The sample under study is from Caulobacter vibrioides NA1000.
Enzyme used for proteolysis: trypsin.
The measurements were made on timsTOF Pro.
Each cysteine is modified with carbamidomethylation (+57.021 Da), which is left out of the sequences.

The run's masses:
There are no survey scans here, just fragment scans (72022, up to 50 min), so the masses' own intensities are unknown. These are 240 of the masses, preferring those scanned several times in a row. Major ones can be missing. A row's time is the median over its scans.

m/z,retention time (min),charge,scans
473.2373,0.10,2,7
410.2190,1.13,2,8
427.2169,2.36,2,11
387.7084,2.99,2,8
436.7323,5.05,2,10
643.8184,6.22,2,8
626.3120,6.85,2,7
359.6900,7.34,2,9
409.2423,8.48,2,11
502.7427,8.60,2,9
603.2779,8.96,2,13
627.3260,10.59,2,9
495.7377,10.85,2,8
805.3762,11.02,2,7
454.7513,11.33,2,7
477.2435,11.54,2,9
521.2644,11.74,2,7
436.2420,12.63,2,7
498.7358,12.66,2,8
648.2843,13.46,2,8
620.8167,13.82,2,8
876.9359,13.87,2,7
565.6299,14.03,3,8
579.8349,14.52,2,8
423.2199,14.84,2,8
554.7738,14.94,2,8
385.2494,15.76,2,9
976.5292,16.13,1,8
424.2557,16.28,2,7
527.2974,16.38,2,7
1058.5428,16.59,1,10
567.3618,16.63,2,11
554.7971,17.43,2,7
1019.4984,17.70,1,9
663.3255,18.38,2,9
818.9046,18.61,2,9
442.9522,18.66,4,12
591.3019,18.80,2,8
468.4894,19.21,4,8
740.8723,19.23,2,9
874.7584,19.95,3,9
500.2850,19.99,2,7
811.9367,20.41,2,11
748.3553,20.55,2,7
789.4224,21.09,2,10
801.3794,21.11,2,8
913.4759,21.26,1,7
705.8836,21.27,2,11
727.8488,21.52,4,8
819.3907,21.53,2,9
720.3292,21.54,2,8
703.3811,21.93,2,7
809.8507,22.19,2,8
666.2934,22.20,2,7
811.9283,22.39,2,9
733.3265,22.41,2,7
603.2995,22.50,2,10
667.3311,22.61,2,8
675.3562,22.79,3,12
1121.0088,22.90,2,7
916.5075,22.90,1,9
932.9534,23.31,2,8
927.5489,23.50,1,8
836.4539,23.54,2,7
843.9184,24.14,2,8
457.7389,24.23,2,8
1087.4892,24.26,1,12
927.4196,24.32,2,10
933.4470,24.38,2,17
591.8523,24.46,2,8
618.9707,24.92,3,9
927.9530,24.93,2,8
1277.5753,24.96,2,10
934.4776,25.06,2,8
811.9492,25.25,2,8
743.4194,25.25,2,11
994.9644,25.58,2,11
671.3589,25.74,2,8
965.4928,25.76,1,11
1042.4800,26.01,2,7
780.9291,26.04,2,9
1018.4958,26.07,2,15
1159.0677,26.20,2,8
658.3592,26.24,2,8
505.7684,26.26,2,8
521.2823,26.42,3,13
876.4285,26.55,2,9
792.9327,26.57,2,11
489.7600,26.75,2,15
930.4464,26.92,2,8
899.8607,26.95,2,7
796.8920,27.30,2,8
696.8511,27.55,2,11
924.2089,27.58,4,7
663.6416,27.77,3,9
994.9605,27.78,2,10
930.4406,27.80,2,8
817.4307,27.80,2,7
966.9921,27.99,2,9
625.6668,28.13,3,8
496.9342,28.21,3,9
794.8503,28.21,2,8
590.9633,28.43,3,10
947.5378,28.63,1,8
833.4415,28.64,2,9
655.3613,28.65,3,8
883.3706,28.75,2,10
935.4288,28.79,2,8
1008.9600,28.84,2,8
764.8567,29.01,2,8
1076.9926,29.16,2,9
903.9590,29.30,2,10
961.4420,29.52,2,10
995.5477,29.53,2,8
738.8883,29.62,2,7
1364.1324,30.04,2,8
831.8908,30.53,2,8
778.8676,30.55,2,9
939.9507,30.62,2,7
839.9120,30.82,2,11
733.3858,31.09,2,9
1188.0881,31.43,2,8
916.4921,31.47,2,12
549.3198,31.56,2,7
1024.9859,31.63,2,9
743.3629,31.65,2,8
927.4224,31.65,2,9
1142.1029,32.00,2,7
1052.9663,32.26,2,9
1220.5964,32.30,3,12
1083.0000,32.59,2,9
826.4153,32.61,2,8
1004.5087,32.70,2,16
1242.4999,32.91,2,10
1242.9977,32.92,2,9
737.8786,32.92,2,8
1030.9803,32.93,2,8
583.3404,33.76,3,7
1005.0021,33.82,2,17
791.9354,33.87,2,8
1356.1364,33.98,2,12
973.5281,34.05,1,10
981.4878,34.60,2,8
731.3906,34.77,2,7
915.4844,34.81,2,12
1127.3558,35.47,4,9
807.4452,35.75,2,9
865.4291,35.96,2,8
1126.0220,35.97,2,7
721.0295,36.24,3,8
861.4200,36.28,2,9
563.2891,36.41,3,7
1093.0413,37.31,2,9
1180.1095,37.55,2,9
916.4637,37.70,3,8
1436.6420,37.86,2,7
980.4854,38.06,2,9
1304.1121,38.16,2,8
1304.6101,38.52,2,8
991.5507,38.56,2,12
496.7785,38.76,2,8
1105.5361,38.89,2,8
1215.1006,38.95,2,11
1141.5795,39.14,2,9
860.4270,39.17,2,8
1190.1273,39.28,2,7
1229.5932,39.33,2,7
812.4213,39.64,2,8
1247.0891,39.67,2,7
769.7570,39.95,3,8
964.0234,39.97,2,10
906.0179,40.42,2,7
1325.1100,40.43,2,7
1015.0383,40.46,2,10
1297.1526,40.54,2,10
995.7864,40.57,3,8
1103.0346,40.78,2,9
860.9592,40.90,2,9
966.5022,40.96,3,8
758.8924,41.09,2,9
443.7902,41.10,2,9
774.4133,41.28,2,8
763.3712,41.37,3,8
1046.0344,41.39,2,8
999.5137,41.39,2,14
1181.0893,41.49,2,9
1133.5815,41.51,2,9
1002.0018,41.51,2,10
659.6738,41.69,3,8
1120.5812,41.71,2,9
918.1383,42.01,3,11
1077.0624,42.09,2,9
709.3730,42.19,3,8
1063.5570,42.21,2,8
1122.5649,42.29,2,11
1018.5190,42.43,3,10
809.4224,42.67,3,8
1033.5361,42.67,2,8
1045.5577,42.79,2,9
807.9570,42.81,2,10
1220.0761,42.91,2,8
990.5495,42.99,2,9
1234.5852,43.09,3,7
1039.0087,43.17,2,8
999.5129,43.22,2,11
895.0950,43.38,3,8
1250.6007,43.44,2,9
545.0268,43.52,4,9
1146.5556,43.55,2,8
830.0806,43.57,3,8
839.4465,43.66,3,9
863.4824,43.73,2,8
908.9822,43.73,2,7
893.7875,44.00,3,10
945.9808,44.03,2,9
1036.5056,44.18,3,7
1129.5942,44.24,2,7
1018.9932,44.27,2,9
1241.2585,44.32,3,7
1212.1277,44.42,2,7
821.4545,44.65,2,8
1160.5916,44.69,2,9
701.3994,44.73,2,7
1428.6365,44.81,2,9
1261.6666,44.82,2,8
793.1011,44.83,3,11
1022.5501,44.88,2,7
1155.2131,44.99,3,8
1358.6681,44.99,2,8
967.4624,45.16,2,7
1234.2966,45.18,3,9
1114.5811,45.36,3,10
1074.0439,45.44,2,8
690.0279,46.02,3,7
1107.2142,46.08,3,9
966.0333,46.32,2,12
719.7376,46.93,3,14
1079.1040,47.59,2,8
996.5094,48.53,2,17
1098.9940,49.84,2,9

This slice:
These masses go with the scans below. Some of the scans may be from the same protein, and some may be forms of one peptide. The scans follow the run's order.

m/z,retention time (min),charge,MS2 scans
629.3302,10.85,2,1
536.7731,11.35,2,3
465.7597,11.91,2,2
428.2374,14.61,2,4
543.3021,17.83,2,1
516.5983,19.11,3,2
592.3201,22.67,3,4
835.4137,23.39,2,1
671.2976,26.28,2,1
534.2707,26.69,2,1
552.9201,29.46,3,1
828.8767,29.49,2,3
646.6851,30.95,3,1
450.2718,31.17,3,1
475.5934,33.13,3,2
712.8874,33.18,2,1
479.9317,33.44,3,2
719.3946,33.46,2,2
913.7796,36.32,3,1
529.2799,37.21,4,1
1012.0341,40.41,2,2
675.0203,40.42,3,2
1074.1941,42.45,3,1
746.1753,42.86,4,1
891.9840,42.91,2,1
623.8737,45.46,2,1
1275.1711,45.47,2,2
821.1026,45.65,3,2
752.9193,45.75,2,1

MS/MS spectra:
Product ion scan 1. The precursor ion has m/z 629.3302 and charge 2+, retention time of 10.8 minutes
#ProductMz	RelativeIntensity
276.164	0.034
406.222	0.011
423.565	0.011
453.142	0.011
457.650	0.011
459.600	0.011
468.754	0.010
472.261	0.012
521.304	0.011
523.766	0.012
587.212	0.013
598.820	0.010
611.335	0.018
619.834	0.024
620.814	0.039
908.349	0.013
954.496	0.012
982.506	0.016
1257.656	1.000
Best hit: GKERPVGEETR
Match probability: 35%
Also possible: anything else (confidence 65%)
Source protein: MerR-family transcriptional regulator (CCNA_01434, A0A0H3C832), if the peptide is right
Identified fragments: 1257.656: p, 620.814: p-NH3^2+, 276.164: y2, 982.506: b9, 954.496: a9

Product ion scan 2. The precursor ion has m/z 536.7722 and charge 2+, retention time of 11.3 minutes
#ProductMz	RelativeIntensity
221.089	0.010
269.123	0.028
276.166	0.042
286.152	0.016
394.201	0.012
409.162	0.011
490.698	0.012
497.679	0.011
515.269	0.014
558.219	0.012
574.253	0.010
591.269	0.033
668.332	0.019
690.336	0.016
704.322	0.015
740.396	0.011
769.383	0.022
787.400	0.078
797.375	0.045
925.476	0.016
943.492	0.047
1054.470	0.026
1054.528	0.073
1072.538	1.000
Best hit: ERPVGEETR
Match probability: 99%
Source protein: MerR-family transcriptional regulator (CCNA_01434, A0A0H3C832)
Identified fragments: 1072.538: p, 787.400: y7, 943.492: y8, 797.375: b7, 276.166: y2, 591.269: y5, 269.123: b2-NH3, 769.383: y7-H2O, 668.332: b6, 925.476: y8-H2O, 286.152: b2, 690.336: y6, 394.201: y7^2+, 574.253: y5-NH3

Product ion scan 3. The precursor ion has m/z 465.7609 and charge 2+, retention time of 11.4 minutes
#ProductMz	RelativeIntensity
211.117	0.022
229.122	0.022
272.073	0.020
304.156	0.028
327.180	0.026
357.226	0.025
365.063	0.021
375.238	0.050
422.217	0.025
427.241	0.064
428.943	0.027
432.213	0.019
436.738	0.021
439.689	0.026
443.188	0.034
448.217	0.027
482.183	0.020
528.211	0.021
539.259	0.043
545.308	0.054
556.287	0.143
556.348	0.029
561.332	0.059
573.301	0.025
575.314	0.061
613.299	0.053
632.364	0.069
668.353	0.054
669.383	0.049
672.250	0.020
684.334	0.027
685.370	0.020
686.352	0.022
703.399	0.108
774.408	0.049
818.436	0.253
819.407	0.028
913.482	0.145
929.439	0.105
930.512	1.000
Best hit: RAQAEISR
Match probability: 99%
Source protein: histidine kinase (CCNA_02842, A0A0H3CAU7)
Identified fragments: 930.512: p, 556.287: b5, 427.241: b4, 575.314: y5, 375.238: y3, 774.408: y7, 539.259: b5-NH3, 357.226: y3-H2O, 211.117: b2-NH3, 686.352: y6-NH3, 685.370: y6-H2O

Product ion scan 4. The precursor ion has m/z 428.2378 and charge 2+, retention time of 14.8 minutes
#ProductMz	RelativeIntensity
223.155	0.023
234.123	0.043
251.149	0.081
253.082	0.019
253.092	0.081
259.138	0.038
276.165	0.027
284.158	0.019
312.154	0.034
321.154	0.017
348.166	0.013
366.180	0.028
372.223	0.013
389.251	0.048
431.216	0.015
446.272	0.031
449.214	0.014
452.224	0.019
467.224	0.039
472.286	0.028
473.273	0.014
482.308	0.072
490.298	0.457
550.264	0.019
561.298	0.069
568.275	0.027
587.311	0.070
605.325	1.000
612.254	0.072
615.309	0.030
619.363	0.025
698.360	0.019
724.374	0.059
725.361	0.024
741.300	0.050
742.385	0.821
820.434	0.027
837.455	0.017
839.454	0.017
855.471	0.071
Best hit: IHDTLTR
Match probability: 99%
Source protein: Cysteine--tRNA ligase (cysS, B8GZS3)
Identified fragments: 605.325: y5, 742.385: y6, 490.298: y4, 253.092: internal HD, 251.149: b2, 855.471: p, 587.311: y5-H2O, 724.374: y6-H2O, 389.251: y3, 467.224: b4, 259.138: y2-NH3, 472.286: y4-H2O, 366.180: b3, 276.165: y2, 725.361: y6-NH3, 223.155: a2, 431.216: internal DTLT, 449.214: b4-H2O, 473.273: y4-NH3, 372.223: y3-NH3, 348.166: b3-H2O

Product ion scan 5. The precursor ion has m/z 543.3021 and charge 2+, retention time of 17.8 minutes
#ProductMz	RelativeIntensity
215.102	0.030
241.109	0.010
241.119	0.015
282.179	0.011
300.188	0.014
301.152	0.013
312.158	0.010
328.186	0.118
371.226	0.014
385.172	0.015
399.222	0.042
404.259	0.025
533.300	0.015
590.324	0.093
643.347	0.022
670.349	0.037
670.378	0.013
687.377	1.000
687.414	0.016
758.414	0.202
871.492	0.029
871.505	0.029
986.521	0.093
Best hit: VDLAPGETKR
Match probability: 99%
Source protein: Beta-glucosidase (CCNA_01832, A0A0H3C8A9)
Identified fragments: 687.377: y6, 758.414: y7, 328.186: b3, 986.521: y9, 590.324: y5, 399.222: b4, 670.349: y6-NH3, 215.102: b2, 871.505: y8, 404.259: y3, 385.172: internal PGET, 533.300: y4, 371.226: a4, 300.188: a3, 282.179: internal LAP

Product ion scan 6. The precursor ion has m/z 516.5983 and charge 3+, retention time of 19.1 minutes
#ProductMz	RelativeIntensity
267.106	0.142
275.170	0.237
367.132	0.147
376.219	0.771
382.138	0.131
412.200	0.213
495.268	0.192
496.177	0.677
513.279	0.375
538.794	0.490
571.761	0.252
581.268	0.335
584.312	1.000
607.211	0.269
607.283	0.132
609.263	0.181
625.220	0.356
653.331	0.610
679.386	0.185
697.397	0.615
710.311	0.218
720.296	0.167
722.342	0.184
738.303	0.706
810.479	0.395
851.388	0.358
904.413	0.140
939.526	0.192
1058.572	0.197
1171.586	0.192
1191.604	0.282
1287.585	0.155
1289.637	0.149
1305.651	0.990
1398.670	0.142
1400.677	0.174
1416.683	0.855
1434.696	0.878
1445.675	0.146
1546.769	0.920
Best hit: LENDHEIIAHTAGK
Match probability: 99%
Source protein: Translation initiation factor IF-1 (infA, Q9A5V4)
Identified fragments: 584.312: y6, 1305.651: y12, 1434.696: y13, 1416.683: y13-H2O, 376.219: y4, 738.303: b6, 496.177: internal ENDH, 697.397: y7, 653.331: y12^2+, 538.794: y10^2+, 810.479: y8, 513.279: y5, 851.388: b7, 581.268: a5, 1191.604: y11, 275.170: y3, 710.311: a6, 1058.572: y10-H2O, 495.268: y5-H2O, 939.526: y9, 679.386: y7-H2O, 609.263: b5, 720.296: b6-H2O, 367.132: internal NDH, 267.106: internal HE, 382.138: internal DHE

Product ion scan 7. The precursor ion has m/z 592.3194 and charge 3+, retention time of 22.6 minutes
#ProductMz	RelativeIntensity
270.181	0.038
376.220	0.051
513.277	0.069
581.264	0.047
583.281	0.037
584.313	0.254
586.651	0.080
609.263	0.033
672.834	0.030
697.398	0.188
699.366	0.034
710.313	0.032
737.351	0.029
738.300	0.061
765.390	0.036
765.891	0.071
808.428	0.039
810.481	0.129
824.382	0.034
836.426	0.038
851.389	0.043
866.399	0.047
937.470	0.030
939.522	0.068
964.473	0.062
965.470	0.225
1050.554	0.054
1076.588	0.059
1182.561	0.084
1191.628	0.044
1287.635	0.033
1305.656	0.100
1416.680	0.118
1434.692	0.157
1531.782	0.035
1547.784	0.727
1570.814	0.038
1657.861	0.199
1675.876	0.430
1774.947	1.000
Relative to scan 6, the neutral mass is about 227.16 Da heavier. The peaks in common include scan 6's y4, y5, y6, y7, y8, y9, y12 and y13. Moved by the same mass: scan 6's b5 to 836.426 (b7 here), b6 to 965.470 (b8 here).
Best hit: VKLENDHEIIAHTAGK
Match probability: 99%
Source protein: Translation initiation factor IF-1 (infA, Q9A5V4)
Identified fragments: 1774.947: p, 1547.784: y14, 1675.876: y15, 584.313: y6, 965.470: b8, 1657.861: y15-H2O, 697.398: y7, 1434.692: y13, 810.481: y8, 1416.680: y13-H2O, 1305.656: y12, 586.651: p-NH3^3+, 765.891: y14-NH3^2+, 513.277: y5, 939.522: y9, 1076.588: y10, 376.220: y4, 1191.628: b10, 808.428: a7, 836.426: b7, 765.390: y14-H2O^2+, 699.366: b6, 1287.635: y12-H2O, 937.470: a8

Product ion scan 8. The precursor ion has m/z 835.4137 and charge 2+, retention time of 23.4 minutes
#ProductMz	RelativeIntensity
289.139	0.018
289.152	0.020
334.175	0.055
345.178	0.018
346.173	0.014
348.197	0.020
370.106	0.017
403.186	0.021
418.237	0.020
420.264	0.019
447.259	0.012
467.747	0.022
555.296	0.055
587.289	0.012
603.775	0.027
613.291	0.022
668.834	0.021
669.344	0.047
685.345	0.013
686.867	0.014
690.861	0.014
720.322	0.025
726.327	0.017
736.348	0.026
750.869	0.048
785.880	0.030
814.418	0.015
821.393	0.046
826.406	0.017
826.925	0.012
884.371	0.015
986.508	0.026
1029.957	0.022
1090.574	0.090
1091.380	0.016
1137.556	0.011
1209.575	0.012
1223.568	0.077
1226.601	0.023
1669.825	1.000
Best hit: VAYLSSDLHEHATAR
Match probability: 99%
Source protein: protein O-GlcNAc transferase (CCNA_03834, A0A0H3CG57)
Identified fragments: 1669.825: p, 1223.568: y11, 334.175: b3, 555.296: y5, 821.393: y7, 785.880: y14^2+, 603.775: y11-NH3^2+, 736.348: b7, 467.747: y8^2+, 668.834: y12^2+, 418.237: y4, 826.406: p-H2O^2+, 447.259: b4

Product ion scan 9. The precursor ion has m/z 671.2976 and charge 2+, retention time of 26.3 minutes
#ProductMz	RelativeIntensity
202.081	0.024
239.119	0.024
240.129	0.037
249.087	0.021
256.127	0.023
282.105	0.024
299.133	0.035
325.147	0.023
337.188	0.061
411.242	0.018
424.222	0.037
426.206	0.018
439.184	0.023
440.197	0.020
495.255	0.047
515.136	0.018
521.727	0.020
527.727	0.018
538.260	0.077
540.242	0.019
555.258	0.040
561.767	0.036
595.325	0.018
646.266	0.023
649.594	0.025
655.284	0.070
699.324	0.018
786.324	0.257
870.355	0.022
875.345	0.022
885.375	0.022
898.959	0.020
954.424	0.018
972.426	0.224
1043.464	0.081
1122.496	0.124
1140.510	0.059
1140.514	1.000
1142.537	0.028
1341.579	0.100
Best hit: SNPASVMCAYNK
Match probability: 99%
Source protein: Beta-glucosidase (CCNA_01832, A0A0H3C8A9)
Identified fragments: 1140.514: y10, 786.324: y6, 972.426: y8, 1122.496: y10-H2O, 1043.464: y9, 538.260: b6-H2O, 655.284: y5, 495.255: y4, 424.222: y3, 299.133: b3, 202.081: b2, 282.105: b3-NH3, 646.266: internal PASVMC, 256.127: internal PAS

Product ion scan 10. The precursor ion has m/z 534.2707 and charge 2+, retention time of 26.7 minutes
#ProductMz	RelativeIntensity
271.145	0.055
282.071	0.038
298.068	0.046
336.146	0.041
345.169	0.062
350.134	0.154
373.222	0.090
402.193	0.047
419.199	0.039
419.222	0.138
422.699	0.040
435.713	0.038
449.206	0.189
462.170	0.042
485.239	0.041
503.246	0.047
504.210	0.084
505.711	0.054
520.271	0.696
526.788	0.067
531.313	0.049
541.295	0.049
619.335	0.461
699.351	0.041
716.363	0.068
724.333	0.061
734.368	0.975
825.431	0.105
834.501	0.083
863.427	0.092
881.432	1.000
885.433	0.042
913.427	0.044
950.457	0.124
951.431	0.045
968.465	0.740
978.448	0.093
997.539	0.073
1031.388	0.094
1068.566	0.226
Best hit: VSFDVTNTGK
Match probability: 99%
Source protein: Beta-glucosidase (CCNA_01832, A0A0H3C8A9)
Identified fragments: 881.432: y8, 734.368: y7, 968.465: y9, 520.271: y5, 619.335: y6, 449.206: b4, 350.134: internal SFD, 419.222: y4, 950.457: y9-H2O, 863.427: y8-H2O, 716.363: y7-H2O, 402.193: y4-NH3, 503.246: y5-NH3, 951.431: y9-NH3

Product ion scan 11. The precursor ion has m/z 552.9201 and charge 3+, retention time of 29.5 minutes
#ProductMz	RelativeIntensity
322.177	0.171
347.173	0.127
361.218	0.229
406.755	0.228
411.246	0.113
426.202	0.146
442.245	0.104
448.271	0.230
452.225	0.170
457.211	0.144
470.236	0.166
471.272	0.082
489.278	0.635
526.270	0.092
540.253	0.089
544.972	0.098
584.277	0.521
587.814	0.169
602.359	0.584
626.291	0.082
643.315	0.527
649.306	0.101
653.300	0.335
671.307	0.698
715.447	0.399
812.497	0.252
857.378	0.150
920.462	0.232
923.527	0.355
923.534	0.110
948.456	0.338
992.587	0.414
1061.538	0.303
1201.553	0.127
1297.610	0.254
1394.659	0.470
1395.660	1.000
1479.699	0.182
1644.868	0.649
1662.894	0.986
Best hit: FDPPTELSDEDHVR
Match probability: 90%
Source protein: Uncharacterized protein (CCNA_03604, A0A0H3CDT3)
Identified fragments: 1394.659: y12, 1297.610: y11, 857.378: y7, 457.211: b4, 411.246: y3, 649.306: y11^2+, 526.270: y4, 540.253: b5-H2O

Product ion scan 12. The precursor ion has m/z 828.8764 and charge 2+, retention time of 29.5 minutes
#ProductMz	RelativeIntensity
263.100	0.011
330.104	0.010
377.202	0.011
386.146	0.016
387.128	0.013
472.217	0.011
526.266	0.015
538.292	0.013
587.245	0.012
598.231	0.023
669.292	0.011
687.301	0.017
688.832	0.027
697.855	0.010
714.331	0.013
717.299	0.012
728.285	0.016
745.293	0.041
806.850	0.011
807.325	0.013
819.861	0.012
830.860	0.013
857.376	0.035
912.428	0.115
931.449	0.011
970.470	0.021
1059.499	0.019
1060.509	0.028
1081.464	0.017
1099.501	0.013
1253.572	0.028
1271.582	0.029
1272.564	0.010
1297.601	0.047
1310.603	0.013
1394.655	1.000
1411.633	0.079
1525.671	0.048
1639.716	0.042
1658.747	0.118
Same neutral mass as scan 11, in a different charge state and at about the same time. The peaks in common include scan 11's y4, y7, y11 and y12.
Best hit: FDPPTELSDEDHVR
Match probability: 90%
Source protein: Uncharacterized protein (CCNA_03604, A0A0H3CDT3)
Identified fragments: 1394.655: y12, 1297.601: y11, 857.376: y7, 688.832: y12-H2O^2+, 970.470: y8, 687.301: b6, 526.266: y4, 1099.501: y9, 819.861: p-H2O^2+, 263.100: b2, 669.292: b6-H2O

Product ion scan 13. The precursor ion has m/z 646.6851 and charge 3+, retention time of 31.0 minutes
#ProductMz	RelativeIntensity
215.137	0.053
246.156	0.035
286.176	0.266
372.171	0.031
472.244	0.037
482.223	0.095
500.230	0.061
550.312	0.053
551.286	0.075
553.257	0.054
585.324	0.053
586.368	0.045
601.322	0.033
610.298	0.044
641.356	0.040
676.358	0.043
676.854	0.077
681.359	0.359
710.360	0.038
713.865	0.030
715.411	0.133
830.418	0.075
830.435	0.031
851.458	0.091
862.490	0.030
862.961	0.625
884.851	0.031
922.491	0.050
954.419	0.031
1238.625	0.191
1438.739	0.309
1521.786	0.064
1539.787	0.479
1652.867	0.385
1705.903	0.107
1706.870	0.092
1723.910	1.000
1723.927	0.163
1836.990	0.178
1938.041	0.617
Best hit: TLALTSLHRDDEAVVAAR
Match probability: 99%
Source protein: protein O-GlcNAc transferase (CCNA_03834, A0A0H3CG57)
Identified fragments: 1723.910: y16, 1938.041: p, 1539.787: y14, 1652.867: y15, 1438.739: y13, 286.176: b3, 1238.625: y11, 1836.990: y17, 715.411: y7, 1705.903: y16-H2O, 1706.870: y16-NH3, 551.286: y10^2+, 1521.786: y14-H2O, 215.137: b2, 586.368: y6, 676.358: y12^2+, 246.156: y2, 830.435: y8

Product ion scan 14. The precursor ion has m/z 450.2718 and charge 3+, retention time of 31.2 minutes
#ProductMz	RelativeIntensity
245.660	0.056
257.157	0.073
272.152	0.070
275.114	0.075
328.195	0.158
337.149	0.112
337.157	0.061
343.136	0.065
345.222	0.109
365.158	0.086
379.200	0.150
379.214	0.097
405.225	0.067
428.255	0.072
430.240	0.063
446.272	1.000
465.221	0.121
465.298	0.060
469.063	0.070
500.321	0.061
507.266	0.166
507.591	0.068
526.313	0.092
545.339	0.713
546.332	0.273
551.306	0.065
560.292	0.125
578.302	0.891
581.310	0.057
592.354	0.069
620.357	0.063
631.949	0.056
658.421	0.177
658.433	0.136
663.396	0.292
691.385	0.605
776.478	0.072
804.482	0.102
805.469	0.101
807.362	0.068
Best hit: IQHAGALLVTAVR
Match probability: 99%
Source protein: histidine kinase (phoR, A0A0H3C6G0)
Identified fragments: 446.272: y4, 578.302: b6, 545.339: y5, 691.385: b7, 663.396: a7, 658.421: y6, 507.266: b5, 328.195: y3-NH3, 560.292: b6-H2O, 345.222: y3, 257.157: y2-NH3, 428.255: y4-H2O

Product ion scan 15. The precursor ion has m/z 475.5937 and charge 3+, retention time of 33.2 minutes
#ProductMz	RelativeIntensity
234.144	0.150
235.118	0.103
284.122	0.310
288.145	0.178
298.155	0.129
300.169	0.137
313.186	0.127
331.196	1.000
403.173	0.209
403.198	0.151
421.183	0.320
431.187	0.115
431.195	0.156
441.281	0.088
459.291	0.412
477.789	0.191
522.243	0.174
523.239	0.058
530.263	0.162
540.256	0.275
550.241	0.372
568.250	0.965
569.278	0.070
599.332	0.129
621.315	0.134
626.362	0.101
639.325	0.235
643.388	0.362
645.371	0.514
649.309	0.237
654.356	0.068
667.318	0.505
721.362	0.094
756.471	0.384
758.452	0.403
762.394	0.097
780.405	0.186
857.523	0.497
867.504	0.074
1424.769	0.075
Best hit: HPADFVLWKPSK
Match probability: 99%
Source protein: Cysteine--tRNA ligase (cysS, B8GZS3)
Identified fragments: 331.196: y3, 568.250: b5, 645.371: y5, 667.318: b6, 857.523: y7, 459.291: y4, 758.452: y6, 550.241: b5-H2O, 421.183: b4, 284.122: internal PAD, 540.256: a5, 649.309: b6-H2O, 639.325: a6, 403.173: b4-H2O, 780.405: b7, 288.145: b3-H2O, 530.263: internal PADFV, 234.144: y2, 300.169: internal LW, 313.186: y3-H2O, 235.118: b2, 762.394: b7-H2O, 441.281: y4-H2O, 1424.769: p

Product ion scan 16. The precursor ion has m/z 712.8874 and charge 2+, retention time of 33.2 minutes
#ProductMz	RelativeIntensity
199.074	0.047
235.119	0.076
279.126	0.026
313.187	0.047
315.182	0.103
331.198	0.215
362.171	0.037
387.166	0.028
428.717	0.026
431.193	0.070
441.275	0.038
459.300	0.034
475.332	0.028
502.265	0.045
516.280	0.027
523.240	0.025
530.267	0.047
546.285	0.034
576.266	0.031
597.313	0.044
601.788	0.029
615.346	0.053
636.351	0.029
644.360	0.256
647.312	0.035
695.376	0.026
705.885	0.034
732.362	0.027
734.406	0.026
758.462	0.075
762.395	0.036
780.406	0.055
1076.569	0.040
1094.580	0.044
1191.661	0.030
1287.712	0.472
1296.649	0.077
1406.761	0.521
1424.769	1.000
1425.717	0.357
Same neutral mass as scan 15, at another charge and at about the same time. Shared peaks include that scan's b2, b7, y3 and y6.
Best hit: HPADFVLWKPSK
Match probability: 99%
Source protein: Cysteine--tRNA ligase (cysS, B8GZS3)
Identified fragments: 1424.769: p, 1287.712: y11, 644.360: y11^2+, 331.198: y3, 235.119: b2, 758.462: y6, 431.193: internal PADF, 780.406: b7, 313.187: y3-H2O, 1094.580: b9, 1076.569: b9-H2O, 362.171: internal DFV, 762.395: b7-H2O

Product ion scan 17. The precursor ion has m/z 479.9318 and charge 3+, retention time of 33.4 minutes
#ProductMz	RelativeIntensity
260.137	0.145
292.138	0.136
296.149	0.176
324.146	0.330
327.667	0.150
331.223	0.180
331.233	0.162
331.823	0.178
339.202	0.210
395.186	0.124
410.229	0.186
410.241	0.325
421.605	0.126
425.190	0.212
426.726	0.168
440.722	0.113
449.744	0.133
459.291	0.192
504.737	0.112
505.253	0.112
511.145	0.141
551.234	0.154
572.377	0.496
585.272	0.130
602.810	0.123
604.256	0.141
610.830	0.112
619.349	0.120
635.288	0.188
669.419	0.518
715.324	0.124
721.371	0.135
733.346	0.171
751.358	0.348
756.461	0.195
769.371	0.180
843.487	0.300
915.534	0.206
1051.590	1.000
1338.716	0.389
Best hit: VTWHASSPLQAIK
Match probability: 99%
Source protein: Beta-glucosidase (CCNA_01832, A0A0H3C8A9)
Identified fragments: 1051.590: y10, 669.419: y6, 572.377: y5, 1338.716: y12, 751.358: b7-H2O, 324.146: internal WH, 410.241: internal PLQA, 843.487: y8, 425.190: internal TWH, 339.202: internal PLQ, 756.461: y7, 459.291: y4, 769.371: b7, 296.149: internal WH-CO, 331.233: y3, 619.349: y11^2+, 610.830: y11-NH3^2+

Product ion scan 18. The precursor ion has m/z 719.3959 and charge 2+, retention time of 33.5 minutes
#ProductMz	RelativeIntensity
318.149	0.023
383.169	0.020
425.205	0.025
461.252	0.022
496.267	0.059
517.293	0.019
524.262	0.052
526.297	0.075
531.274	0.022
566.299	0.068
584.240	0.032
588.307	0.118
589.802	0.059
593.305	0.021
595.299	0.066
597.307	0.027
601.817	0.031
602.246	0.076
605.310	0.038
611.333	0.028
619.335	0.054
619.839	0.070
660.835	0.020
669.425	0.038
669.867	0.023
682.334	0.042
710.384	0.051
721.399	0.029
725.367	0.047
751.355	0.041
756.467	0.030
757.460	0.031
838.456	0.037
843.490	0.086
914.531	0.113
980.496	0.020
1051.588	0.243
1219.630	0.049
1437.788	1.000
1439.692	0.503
The same neutral mass as scan 17, in a different charge state and at about the same time. The peaks in common include that scan's y6, y7, y8, y10 and y11^2+.
Best hit: VTWHASSPLQAIK
Match probability: 99%
Source protein: Beta-glucosidase (CCNA_01832, A0A0H3C8A9)
Identified fragments: 1437.788: p, 1051.588: y10, 914.531: y9, 843.490: y8, 526.297: y10^2+, 619.839: y11^2+ isotope, 595.299: b5, 496.267: a4, 589.802: b11^2+, 619.335: y11^2+, 524.262: b4, 710.384: p-H2O^2+, 682.334: b6, 751.355: b7-H2O, 669.425: y6, 756.467: y7, 669.867: y12^2+, 383.169: internal HASS, 517.293: y10-H2O^2+

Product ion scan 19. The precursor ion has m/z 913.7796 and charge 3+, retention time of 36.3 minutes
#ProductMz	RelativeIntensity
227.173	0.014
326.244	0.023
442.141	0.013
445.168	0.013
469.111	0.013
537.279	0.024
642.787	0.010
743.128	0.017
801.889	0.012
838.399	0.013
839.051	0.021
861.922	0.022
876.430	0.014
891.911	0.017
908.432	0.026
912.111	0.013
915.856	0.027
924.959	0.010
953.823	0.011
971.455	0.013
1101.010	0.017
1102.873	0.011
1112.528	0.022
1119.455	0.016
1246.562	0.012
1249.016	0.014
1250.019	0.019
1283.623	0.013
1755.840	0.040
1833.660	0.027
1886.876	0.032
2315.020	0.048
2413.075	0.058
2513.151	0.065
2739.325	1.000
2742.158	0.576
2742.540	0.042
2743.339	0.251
Best hit: LIVVDEEHDSSFKQEEGFIYQAR
Match probability: 90%
Source protein: Replication restart protein PriA (priA, A0A0H3C3D4)
Identified fragments: 2739.325: p, 2513.151: y21, 2315.020: y19, 537.279: y4, 326.244: b3, 1112.528: y9, 227.173: b2, 971.455: y16^2+, 801.889: y13^2+

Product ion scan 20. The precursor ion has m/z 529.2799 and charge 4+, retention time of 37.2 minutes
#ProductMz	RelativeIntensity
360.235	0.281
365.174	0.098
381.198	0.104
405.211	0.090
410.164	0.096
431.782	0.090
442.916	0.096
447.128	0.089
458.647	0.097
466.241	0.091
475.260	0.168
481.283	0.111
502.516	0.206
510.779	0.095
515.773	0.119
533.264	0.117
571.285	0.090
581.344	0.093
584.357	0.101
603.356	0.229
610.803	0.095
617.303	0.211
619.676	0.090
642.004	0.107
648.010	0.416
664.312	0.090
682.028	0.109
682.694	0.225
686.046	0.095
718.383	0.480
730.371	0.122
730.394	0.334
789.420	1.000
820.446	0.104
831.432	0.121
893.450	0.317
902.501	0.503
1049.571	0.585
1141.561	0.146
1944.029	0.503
Best hit: ATSERPFLYFLADKDGKR
Match probability: 90%
Source protein: histidine kinase (CCNA_02842, A0A0H3CAU7)
Identified fragments: 789.420: y7, 1049.571: y9, 902.501: y8, 718.383: y6, 648.010: y16^3+, 360.235: y3, 603.356: y5, 475.260: y4

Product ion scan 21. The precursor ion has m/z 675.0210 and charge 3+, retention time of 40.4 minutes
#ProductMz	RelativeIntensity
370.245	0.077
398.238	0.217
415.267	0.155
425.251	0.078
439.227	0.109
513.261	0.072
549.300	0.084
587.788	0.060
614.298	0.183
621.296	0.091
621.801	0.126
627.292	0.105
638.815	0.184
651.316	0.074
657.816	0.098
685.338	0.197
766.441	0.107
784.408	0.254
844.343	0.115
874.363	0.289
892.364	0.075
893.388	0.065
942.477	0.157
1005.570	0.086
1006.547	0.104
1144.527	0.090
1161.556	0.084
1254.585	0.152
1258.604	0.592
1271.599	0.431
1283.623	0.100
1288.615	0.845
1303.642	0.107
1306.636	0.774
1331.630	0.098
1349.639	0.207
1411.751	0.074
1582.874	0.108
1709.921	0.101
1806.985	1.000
Best hit: SEPGAGLGLSLVSAVATSHGGR
Match probability: 90%
Source protein: histidine kinase (CCNA_02842, A0A0H3CAU7)
Identified fragments: 1806.985: y20, 784.408: y8, 685.338: y7, 614.298: y6, 942.477: y10, 1709.921: y19, 651.316: b8-H2O, 1411.751: y15, 513.261: y5

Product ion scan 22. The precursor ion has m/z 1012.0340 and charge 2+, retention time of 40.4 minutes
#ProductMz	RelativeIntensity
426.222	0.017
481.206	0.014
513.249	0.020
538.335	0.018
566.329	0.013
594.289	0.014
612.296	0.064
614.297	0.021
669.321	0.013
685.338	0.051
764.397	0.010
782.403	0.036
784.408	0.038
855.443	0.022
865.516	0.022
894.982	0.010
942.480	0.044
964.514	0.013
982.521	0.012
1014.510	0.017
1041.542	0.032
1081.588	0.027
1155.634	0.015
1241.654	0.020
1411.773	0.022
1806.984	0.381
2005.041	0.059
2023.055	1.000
The same neutral mass as scan 21, at another charge and at about the same time. Shared peaks include scan 21's y5, y6, y7, y8, y10, y15 and y20.
Best hit: SEPGAGLGLSLVSAVATSHGGR
Match probability: 99%
Source protein: histidine kinase (CCNA_02842, A0A0H3CAU7)
Identified fragments: 2023.055: p, 1806.984: y20, 612.296: b7, 685.338: y7, 942.480: y10, 784.408: y8, 782.403: b9, 1041.542: y11, 1081.588: b12, 855.443: y9, 1411.773: y15, 614.297: y6, 513.249: y5, 1241.654: y13, 426.222: y4, 481.206: b6-H2O, 594.289: b7-H2O, 964.514: b11-H2O, 669.321: b8, 982.521: b11, 764.397: b9-H2O, 894.982: y20-H2O^2+

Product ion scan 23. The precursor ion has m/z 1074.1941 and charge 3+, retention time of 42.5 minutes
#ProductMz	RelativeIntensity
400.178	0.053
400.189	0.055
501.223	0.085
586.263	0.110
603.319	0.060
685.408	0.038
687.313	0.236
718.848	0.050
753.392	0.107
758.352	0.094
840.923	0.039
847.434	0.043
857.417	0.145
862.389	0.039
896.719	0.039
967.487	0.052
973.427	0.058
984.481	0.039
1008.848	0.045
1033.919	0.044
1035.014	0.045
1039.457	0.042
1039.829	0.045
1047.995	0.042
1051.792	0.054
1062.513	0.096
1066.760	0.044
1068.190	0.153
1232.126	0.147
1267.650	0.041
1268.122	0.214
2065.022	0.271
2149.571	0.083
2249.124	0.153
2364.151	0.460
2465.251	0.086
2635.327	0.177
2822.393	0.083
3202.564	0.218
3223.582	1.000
Best hit: AQAEWTAVDLAMNAGSVASSPVGGHEPVEALR
Match probability: 90%
Source protein: Uncharacterized protein (CCNA_00712, A0A0H3C642)
Identified fragments: 2364.151: y24, 2065.022: y21, 687.313: b6, 2635.327: y27, 1068.190: p-H2O^3+, 2249.124: y23, 1232.126: y25^2+, 857.417: b8, 586.263: b5, 753.392: y15^2+, 758.352: b7, 400.178: b4, 967.487: y20^2+, 1267.650: y26^2+

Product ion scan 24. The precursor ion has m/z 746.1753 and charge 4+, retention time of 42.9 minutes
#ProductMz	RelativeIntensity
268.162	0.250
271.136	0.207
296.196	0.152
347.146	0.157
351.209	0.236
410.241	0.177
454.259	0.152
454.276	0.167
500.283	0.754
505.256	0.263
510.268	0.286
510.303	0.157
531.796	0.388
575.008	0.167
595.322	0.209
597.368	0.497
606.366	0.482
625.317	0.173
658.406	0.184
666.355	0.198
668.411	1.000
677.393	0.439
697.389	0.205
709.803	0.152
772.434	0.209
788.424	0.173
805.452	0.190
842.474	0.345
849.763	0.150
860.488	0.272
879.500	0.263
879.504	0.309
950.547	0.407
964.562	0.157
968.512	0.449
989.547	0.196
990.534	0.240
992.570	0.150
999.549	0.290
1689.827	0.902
Best hit: KAVAAGVAPNALAQPVAKPVEPPFAAILDR
Match probability: 60%
Also possible: anything else (confidence 40%)
Source protein: histidine kinase (phoR, A0A0H3C6G0), if the peptide is right
Identified fragments: 668.411: b8, 500.283: y9^2+, 597.368: b7, 950.547: b11, 879.504: b10, 999.549: y9, 860.488: y16^2+, 268.162: internal VAP, 805.452: y7, 410.241: internal LAQP, 788.424: y7-NH3

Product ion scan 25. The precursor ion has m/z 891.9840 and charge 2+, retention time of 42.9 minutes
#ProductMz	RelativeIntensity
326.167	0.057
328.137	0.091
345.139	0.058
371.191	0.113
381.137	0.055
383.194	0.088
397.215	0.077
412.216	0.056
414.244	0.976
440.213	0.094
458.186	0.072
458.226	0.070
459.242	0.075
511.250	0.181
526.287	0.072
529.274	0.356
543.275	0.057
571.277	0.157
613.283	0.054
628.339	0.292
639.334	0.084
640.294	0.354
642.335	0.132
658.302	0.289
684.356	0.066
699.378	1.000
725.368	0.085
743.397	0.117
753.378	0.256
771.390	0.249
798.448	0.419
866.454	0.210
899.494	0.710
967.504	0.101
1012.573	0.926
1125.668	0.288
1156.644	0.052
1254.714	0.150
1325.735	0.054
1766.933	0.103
Best hit: SIAGEAEILTVAVDPAAR
Match probability: 99%
Source protein: Ribosomal-protein-S18-alanine acetyltransferase (CCNA_00056, A0A0H3C3N4)
Identified fragments: 699.378: y7, 414.244: y4, 1012.573: y10, 899.494: y9, 798.448: y8, 529.274: y5, 640.294: b7-H2O, 628.339: y6, 658.302: b7, 1125.668: y11, 753.378: b8-H2O, 771.390: b8, 866.454: b9-H2O, 511.250: b6-H2O, 1254.714: b13, 743.397: a8, 371.191: internal IAGE, 967.504: b10-H2O, 440.213: b5-H2O, 383.194: internal AVDP, 397.215: y4-NH3, 458.226: b5, 1325.735: y13

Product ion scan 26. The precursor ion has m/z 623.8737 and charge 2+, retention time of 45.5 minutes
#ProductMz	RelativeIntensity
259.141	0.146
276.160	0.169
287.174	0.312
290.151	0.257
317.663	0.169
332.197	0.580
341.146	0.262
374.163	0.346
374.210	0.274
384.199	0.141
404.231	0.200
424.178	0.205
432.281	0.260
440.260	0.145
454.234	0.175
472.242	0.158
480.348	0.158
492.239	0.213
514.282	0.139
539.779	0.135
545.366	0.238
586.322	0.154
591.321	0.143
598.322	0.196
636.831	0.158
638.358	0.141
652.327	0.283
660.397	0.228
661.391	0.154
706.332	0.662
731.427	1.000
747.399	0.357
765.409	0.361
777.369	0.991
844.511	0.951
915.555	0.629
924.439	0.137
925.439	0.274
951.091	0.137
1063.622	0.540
Best hit: LAFALADLTAIK
Match probability: 99%
Source protein: MerR-family transcriptional regulator (CCNA_01434, A0A0H3C832)
Identified fragments: 731.427: y7, 844.511: y8, 915.555: y9, 332.197: b3, 432.281: y4, 290.151: internal AFA, 545.366: y5, 660.397: y6

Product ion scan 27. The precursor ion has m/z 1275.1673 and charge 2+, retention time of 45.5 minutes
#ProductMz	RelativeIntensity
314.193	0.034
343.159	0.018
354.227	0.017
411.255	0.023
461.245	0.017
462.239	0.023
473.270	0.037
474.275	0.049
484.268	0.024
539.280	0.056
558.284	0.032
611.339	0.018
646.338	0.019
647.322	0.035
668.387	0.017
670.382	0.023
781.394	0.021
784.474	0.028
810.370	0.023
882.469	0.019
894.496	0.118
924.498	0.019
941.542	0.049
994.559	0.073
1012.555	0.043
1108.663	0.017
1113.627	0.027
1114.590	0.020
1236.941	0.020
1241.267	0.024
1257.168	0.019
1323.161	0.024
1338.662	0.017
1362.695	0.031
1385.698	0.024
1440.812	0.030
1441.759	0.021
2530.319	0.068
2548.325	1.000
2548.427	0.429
Best hit: IEGASVLLASATPSLESLYNAQTGR isolated at M+1
Match probability: 85%
Also possible: anything else (confidence 15%)
Source protein: Replication restart protein PriA (priA, A0A0H3C3D4)
Identified fragments: 994.559: b11-H2O, 539.280: b6-H2O, 941.542: b10, 1012.555: b11, 1113.627: b12, 670.382: b7, 646.338: y6, 461.245: y4, 1338.662: y12

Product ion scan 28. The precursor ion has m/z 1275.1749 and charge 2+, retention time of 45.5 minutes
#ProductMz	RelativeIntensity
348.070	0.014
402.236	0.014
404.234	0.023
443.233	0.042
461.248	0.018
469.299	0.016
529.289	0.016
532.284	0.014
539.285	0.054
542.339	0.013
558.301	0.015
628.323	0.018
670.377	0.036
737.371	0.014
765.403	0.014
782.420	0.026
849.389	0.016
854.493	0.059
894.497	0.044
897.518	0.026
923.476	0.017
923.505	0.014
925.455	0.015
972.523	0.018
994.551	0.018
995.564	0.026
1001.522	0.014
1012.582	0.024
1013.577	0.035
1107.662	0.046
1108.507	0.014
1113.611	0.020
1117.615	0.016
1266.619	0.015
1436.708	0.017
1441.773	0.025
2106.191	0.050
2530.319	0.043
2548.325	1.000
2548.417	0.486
Best hit: IEGASVLLASATPSLESLYNAQTGR isolated at M+1
Match probability: 60%
Also possible: IEGASVLLASATPSLESLYN[Deamidated]AQTGR (confidence 25%)
Source protein: Replication restart protein PriA (priA, A0A0H3C3D4)
Identified fragments (top candidate): 2548.325: p, 854.493: b9, 539.285: b6-H2O, 443.233: y4-H2O, 670.377: b7, 1013.577: b11 isotope, 1012.582: b11, 1113.611: b12, 628.323: y6-H2O, 461.248: y4, 994.551: b11-H2O, 532.284: y5, 923.505: b10-H2O

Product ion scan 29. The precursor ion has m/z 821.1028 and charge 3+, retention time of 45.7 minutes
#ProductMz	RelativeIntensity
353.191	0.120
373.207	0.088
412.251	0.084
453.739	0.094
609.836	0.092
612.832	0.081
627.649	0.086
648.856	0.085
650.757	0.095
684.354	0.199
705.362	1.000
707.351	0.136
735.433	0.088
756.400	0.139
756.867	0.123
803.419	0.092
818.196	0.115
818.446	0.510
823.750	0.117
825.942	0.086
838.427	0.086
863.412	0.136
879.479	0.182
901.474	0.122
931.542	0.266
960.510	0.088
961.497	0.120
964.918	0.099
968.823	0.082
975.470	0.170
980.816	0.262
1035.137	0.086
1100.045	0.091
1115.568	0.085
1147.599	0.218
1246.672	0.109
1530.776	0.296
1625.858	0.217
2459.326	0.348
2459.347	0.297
Best hit: AKEELLEFPGTVSELLPNATFR
Match probability: 90%
Source protein: Translation initiation factor IF-1 (infA, Q9A5V4)
Identified fragments: 705.362: y6, 818.446: y7, 1530.776: b14, 931.542: y8, 1147.599: y10, 1625.858: b15-H2O, 353.191: y6^2+, 1246.672: y11, 960.510: b8, 648.856: b12-H2O^2+

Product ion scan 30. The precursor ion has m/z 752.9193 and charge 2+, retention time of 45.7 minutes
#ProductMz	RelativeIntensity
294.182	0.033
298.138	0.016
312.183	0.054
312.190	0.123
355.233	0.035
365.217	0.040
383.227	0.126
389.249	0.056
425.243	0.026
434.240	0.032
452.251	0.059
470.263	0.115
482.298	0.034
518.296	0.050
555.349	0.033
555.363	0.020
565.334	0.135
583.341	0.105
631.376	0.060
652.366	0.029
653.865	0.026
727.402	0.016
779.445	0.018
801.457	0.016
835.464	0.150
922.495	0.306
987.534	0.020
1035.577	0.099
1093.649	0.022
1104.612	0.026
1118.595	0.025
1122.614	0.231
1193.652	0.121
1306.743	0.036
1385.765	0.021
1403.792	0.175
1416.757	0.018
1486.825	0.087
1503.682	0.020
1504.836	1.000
Best hit: TPLASLSGFIETLR
Match probability: 99%
Source protein: histidine kinase (phoR, A0A0H3C6G0)
Identified fragments: 1504.836: p, 922.495: y8, 1122.614: y10, 1403.792: y13, 835.464: y7, 565.334: b6-H2O, 383.227: b4, 312.190: b3, 1193.652: y11, 470.263: b5, 583.341: b6, 1035.577: y9, 631.376: y5, 452.251: b5-H2O, 389.249: y3, 518.296: y4, 365.217: b4-H2O, 1306.743: y12, 355.233: a4, 482.298: internal PLASL, 294.182: b3-H2O, 555.349: a6, 652.366: b7-H2O, 653.865: y12^2+, 1104.612: y10-H2O, 1385.765: y13-H2O, 987.534: b10, 727.402: b8

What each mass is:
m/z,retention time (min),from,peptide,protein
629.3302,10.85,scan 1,GKERPVGEETR (only a guess),"MerR-family transcriptional regulator (A0A0H3C832), if the peptide is right"
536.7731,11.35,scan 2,ERPVGEETR,MerR-family transcriptional regulator (A0A0H3C832)
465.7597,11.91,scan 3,RAQAEISR,histidine kinase (A0A0H3CAU7)
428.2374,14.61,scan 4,IHDTLTR,cysS
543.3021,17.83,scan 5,VDLAPGETKR,Beta-glucosidase (A0A0H3C8A9)
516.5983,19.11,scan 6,LENDHEIIAHTAGK,infA
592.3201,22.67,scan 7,VKLENDHEIIAHTAGK,infA
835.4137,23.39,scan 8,VAYLSSDLHEHATAR,protein O-GlcNAc transferase (A0A0H3CG57)
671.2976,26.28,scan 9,SNPASVMCAYNK,Beta-glucosidase (A0A0H3C8A9)
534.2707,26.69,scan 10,VSFDVTNTGK,Beta-glucosidase (A0A0H3C8A9)
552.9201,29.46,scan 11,FDPPTELSDEDHVR,Uncharacterized protein (A0A0H3CDT3)
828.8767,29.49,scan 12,FDPPTELSDEDHVR,Uncharacterized protein (A0A0H3CDT3)
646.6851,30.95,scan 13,TLALTSLHRDDEAVVAAR,protein O-GlcNAc transferase (A0A0H3CG57)
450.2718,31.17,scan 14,IQHAGALLVTAVR,phoR
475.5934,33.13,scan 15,HPADFVLWKPSK,cysS
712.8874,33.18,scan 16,HPADFVLWKPSK,cysS
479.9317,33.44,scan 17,VTWHASSPLQAIK,Beta-glucosidase (A0A0H3C8A9)
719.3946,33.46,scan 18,VTWHASSPLQAIK,Beta-glucosidase (A0A0H3C8A9)
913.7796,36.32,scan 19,LIVVDEEHDSSFKQEEGFIYQAR,priA
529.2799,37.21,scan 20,ATSERPFLYFLADKDGKR,histidine kinase (A0A0H3CAU7)
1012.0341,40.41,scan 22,SEPGAGLGLSLVSAVATSHGGR,histidine kinase (A0A0H3CAU7)
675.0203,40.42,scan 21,SEPGAGLGLSLVSAVATSHGGR,histidine kinase (A0A0H3CAU7)
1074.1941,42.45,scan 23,AQAEWTAVDLAMNAGSVASSPVGGHEPVEALR,Uncharacterized protein (A0A0H3C642)
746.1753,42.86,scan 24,KAVAAGVAPNALAQPVAKPVEPPFAAILDR (uncertain),"phoR, if the peptide is right"
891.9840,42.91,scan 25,SIAGEAEILTVAVDPAAR,Ribosomal-protein-S18-alanine acetyltransferase (A0A0H3C3N4)
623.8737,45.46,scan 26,LAFALADLTAIK,MerR-family transcriptional regulator (A0A0H3C832)
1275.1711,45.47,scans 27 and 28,IEGASVLLASATPSLESLYNAQTGR isolated at M+1,priA
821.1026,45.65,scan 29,AKEELLEFPGTVSELLPNATFR,infA
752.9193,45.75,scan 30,TPLASLSGFIETLR,phoR

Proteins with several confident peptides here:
- Scans 2 and 26: 2 peptides of MerR-family transcriptional regulator (CCNA_01434, A0A0H3C832). These scans cover residues 109-117 and 120-131 of its 141 residues. Scan 1 may belong here too.
- Scans 3, 20, 21 and 22: 3 peptides of histidine kinase (CCNA_02842, A0A0H3CAU7). These scans cover residues 44-51, 76-93 and 420-441 of its 468 residues.
- Scans 4, 15 and 16: 2 peptides of Cysteine--tRNA ligase (cysS, B8GZS3). These scans cover residues 5-11 and 179-190 of its 463 residues.
- Scans 5, 9, 10, 17 and 18: 4 peptides of Beta-glucosidase (CCNA_01832, A0A0H3C8A9). These scans cover residues 250-261, 445-457, 663-672 and 700-709 of its 762 residues.
- Scans 6, 7 and 29: 3 peptides of Translation initiation factor IF-1 (infA, Q9A5V4). These scans cover residues 2-39 of its 72 residues.
- Scans 8 and 13: 2 peptides of protein O-GlcNAc transferase (CCNA_03834, A0A0H3CG57). These scans cover residues 74-91 and 249-263 of its 596 residues.
- Scans 14 and 30: 2 peptides of histidine kinase (phoR, A0A0H3C6G0). These scans cover residues 124-136 and 215-228 of its 471 residues. Scan 24 may belong here too.
- Scans 19, 27 and 28: 2 peptides of Replication restart protein PriA (priA, A0A0H3C3D4). These scans cover residues 306-328 and 337-361 of its 719 residues.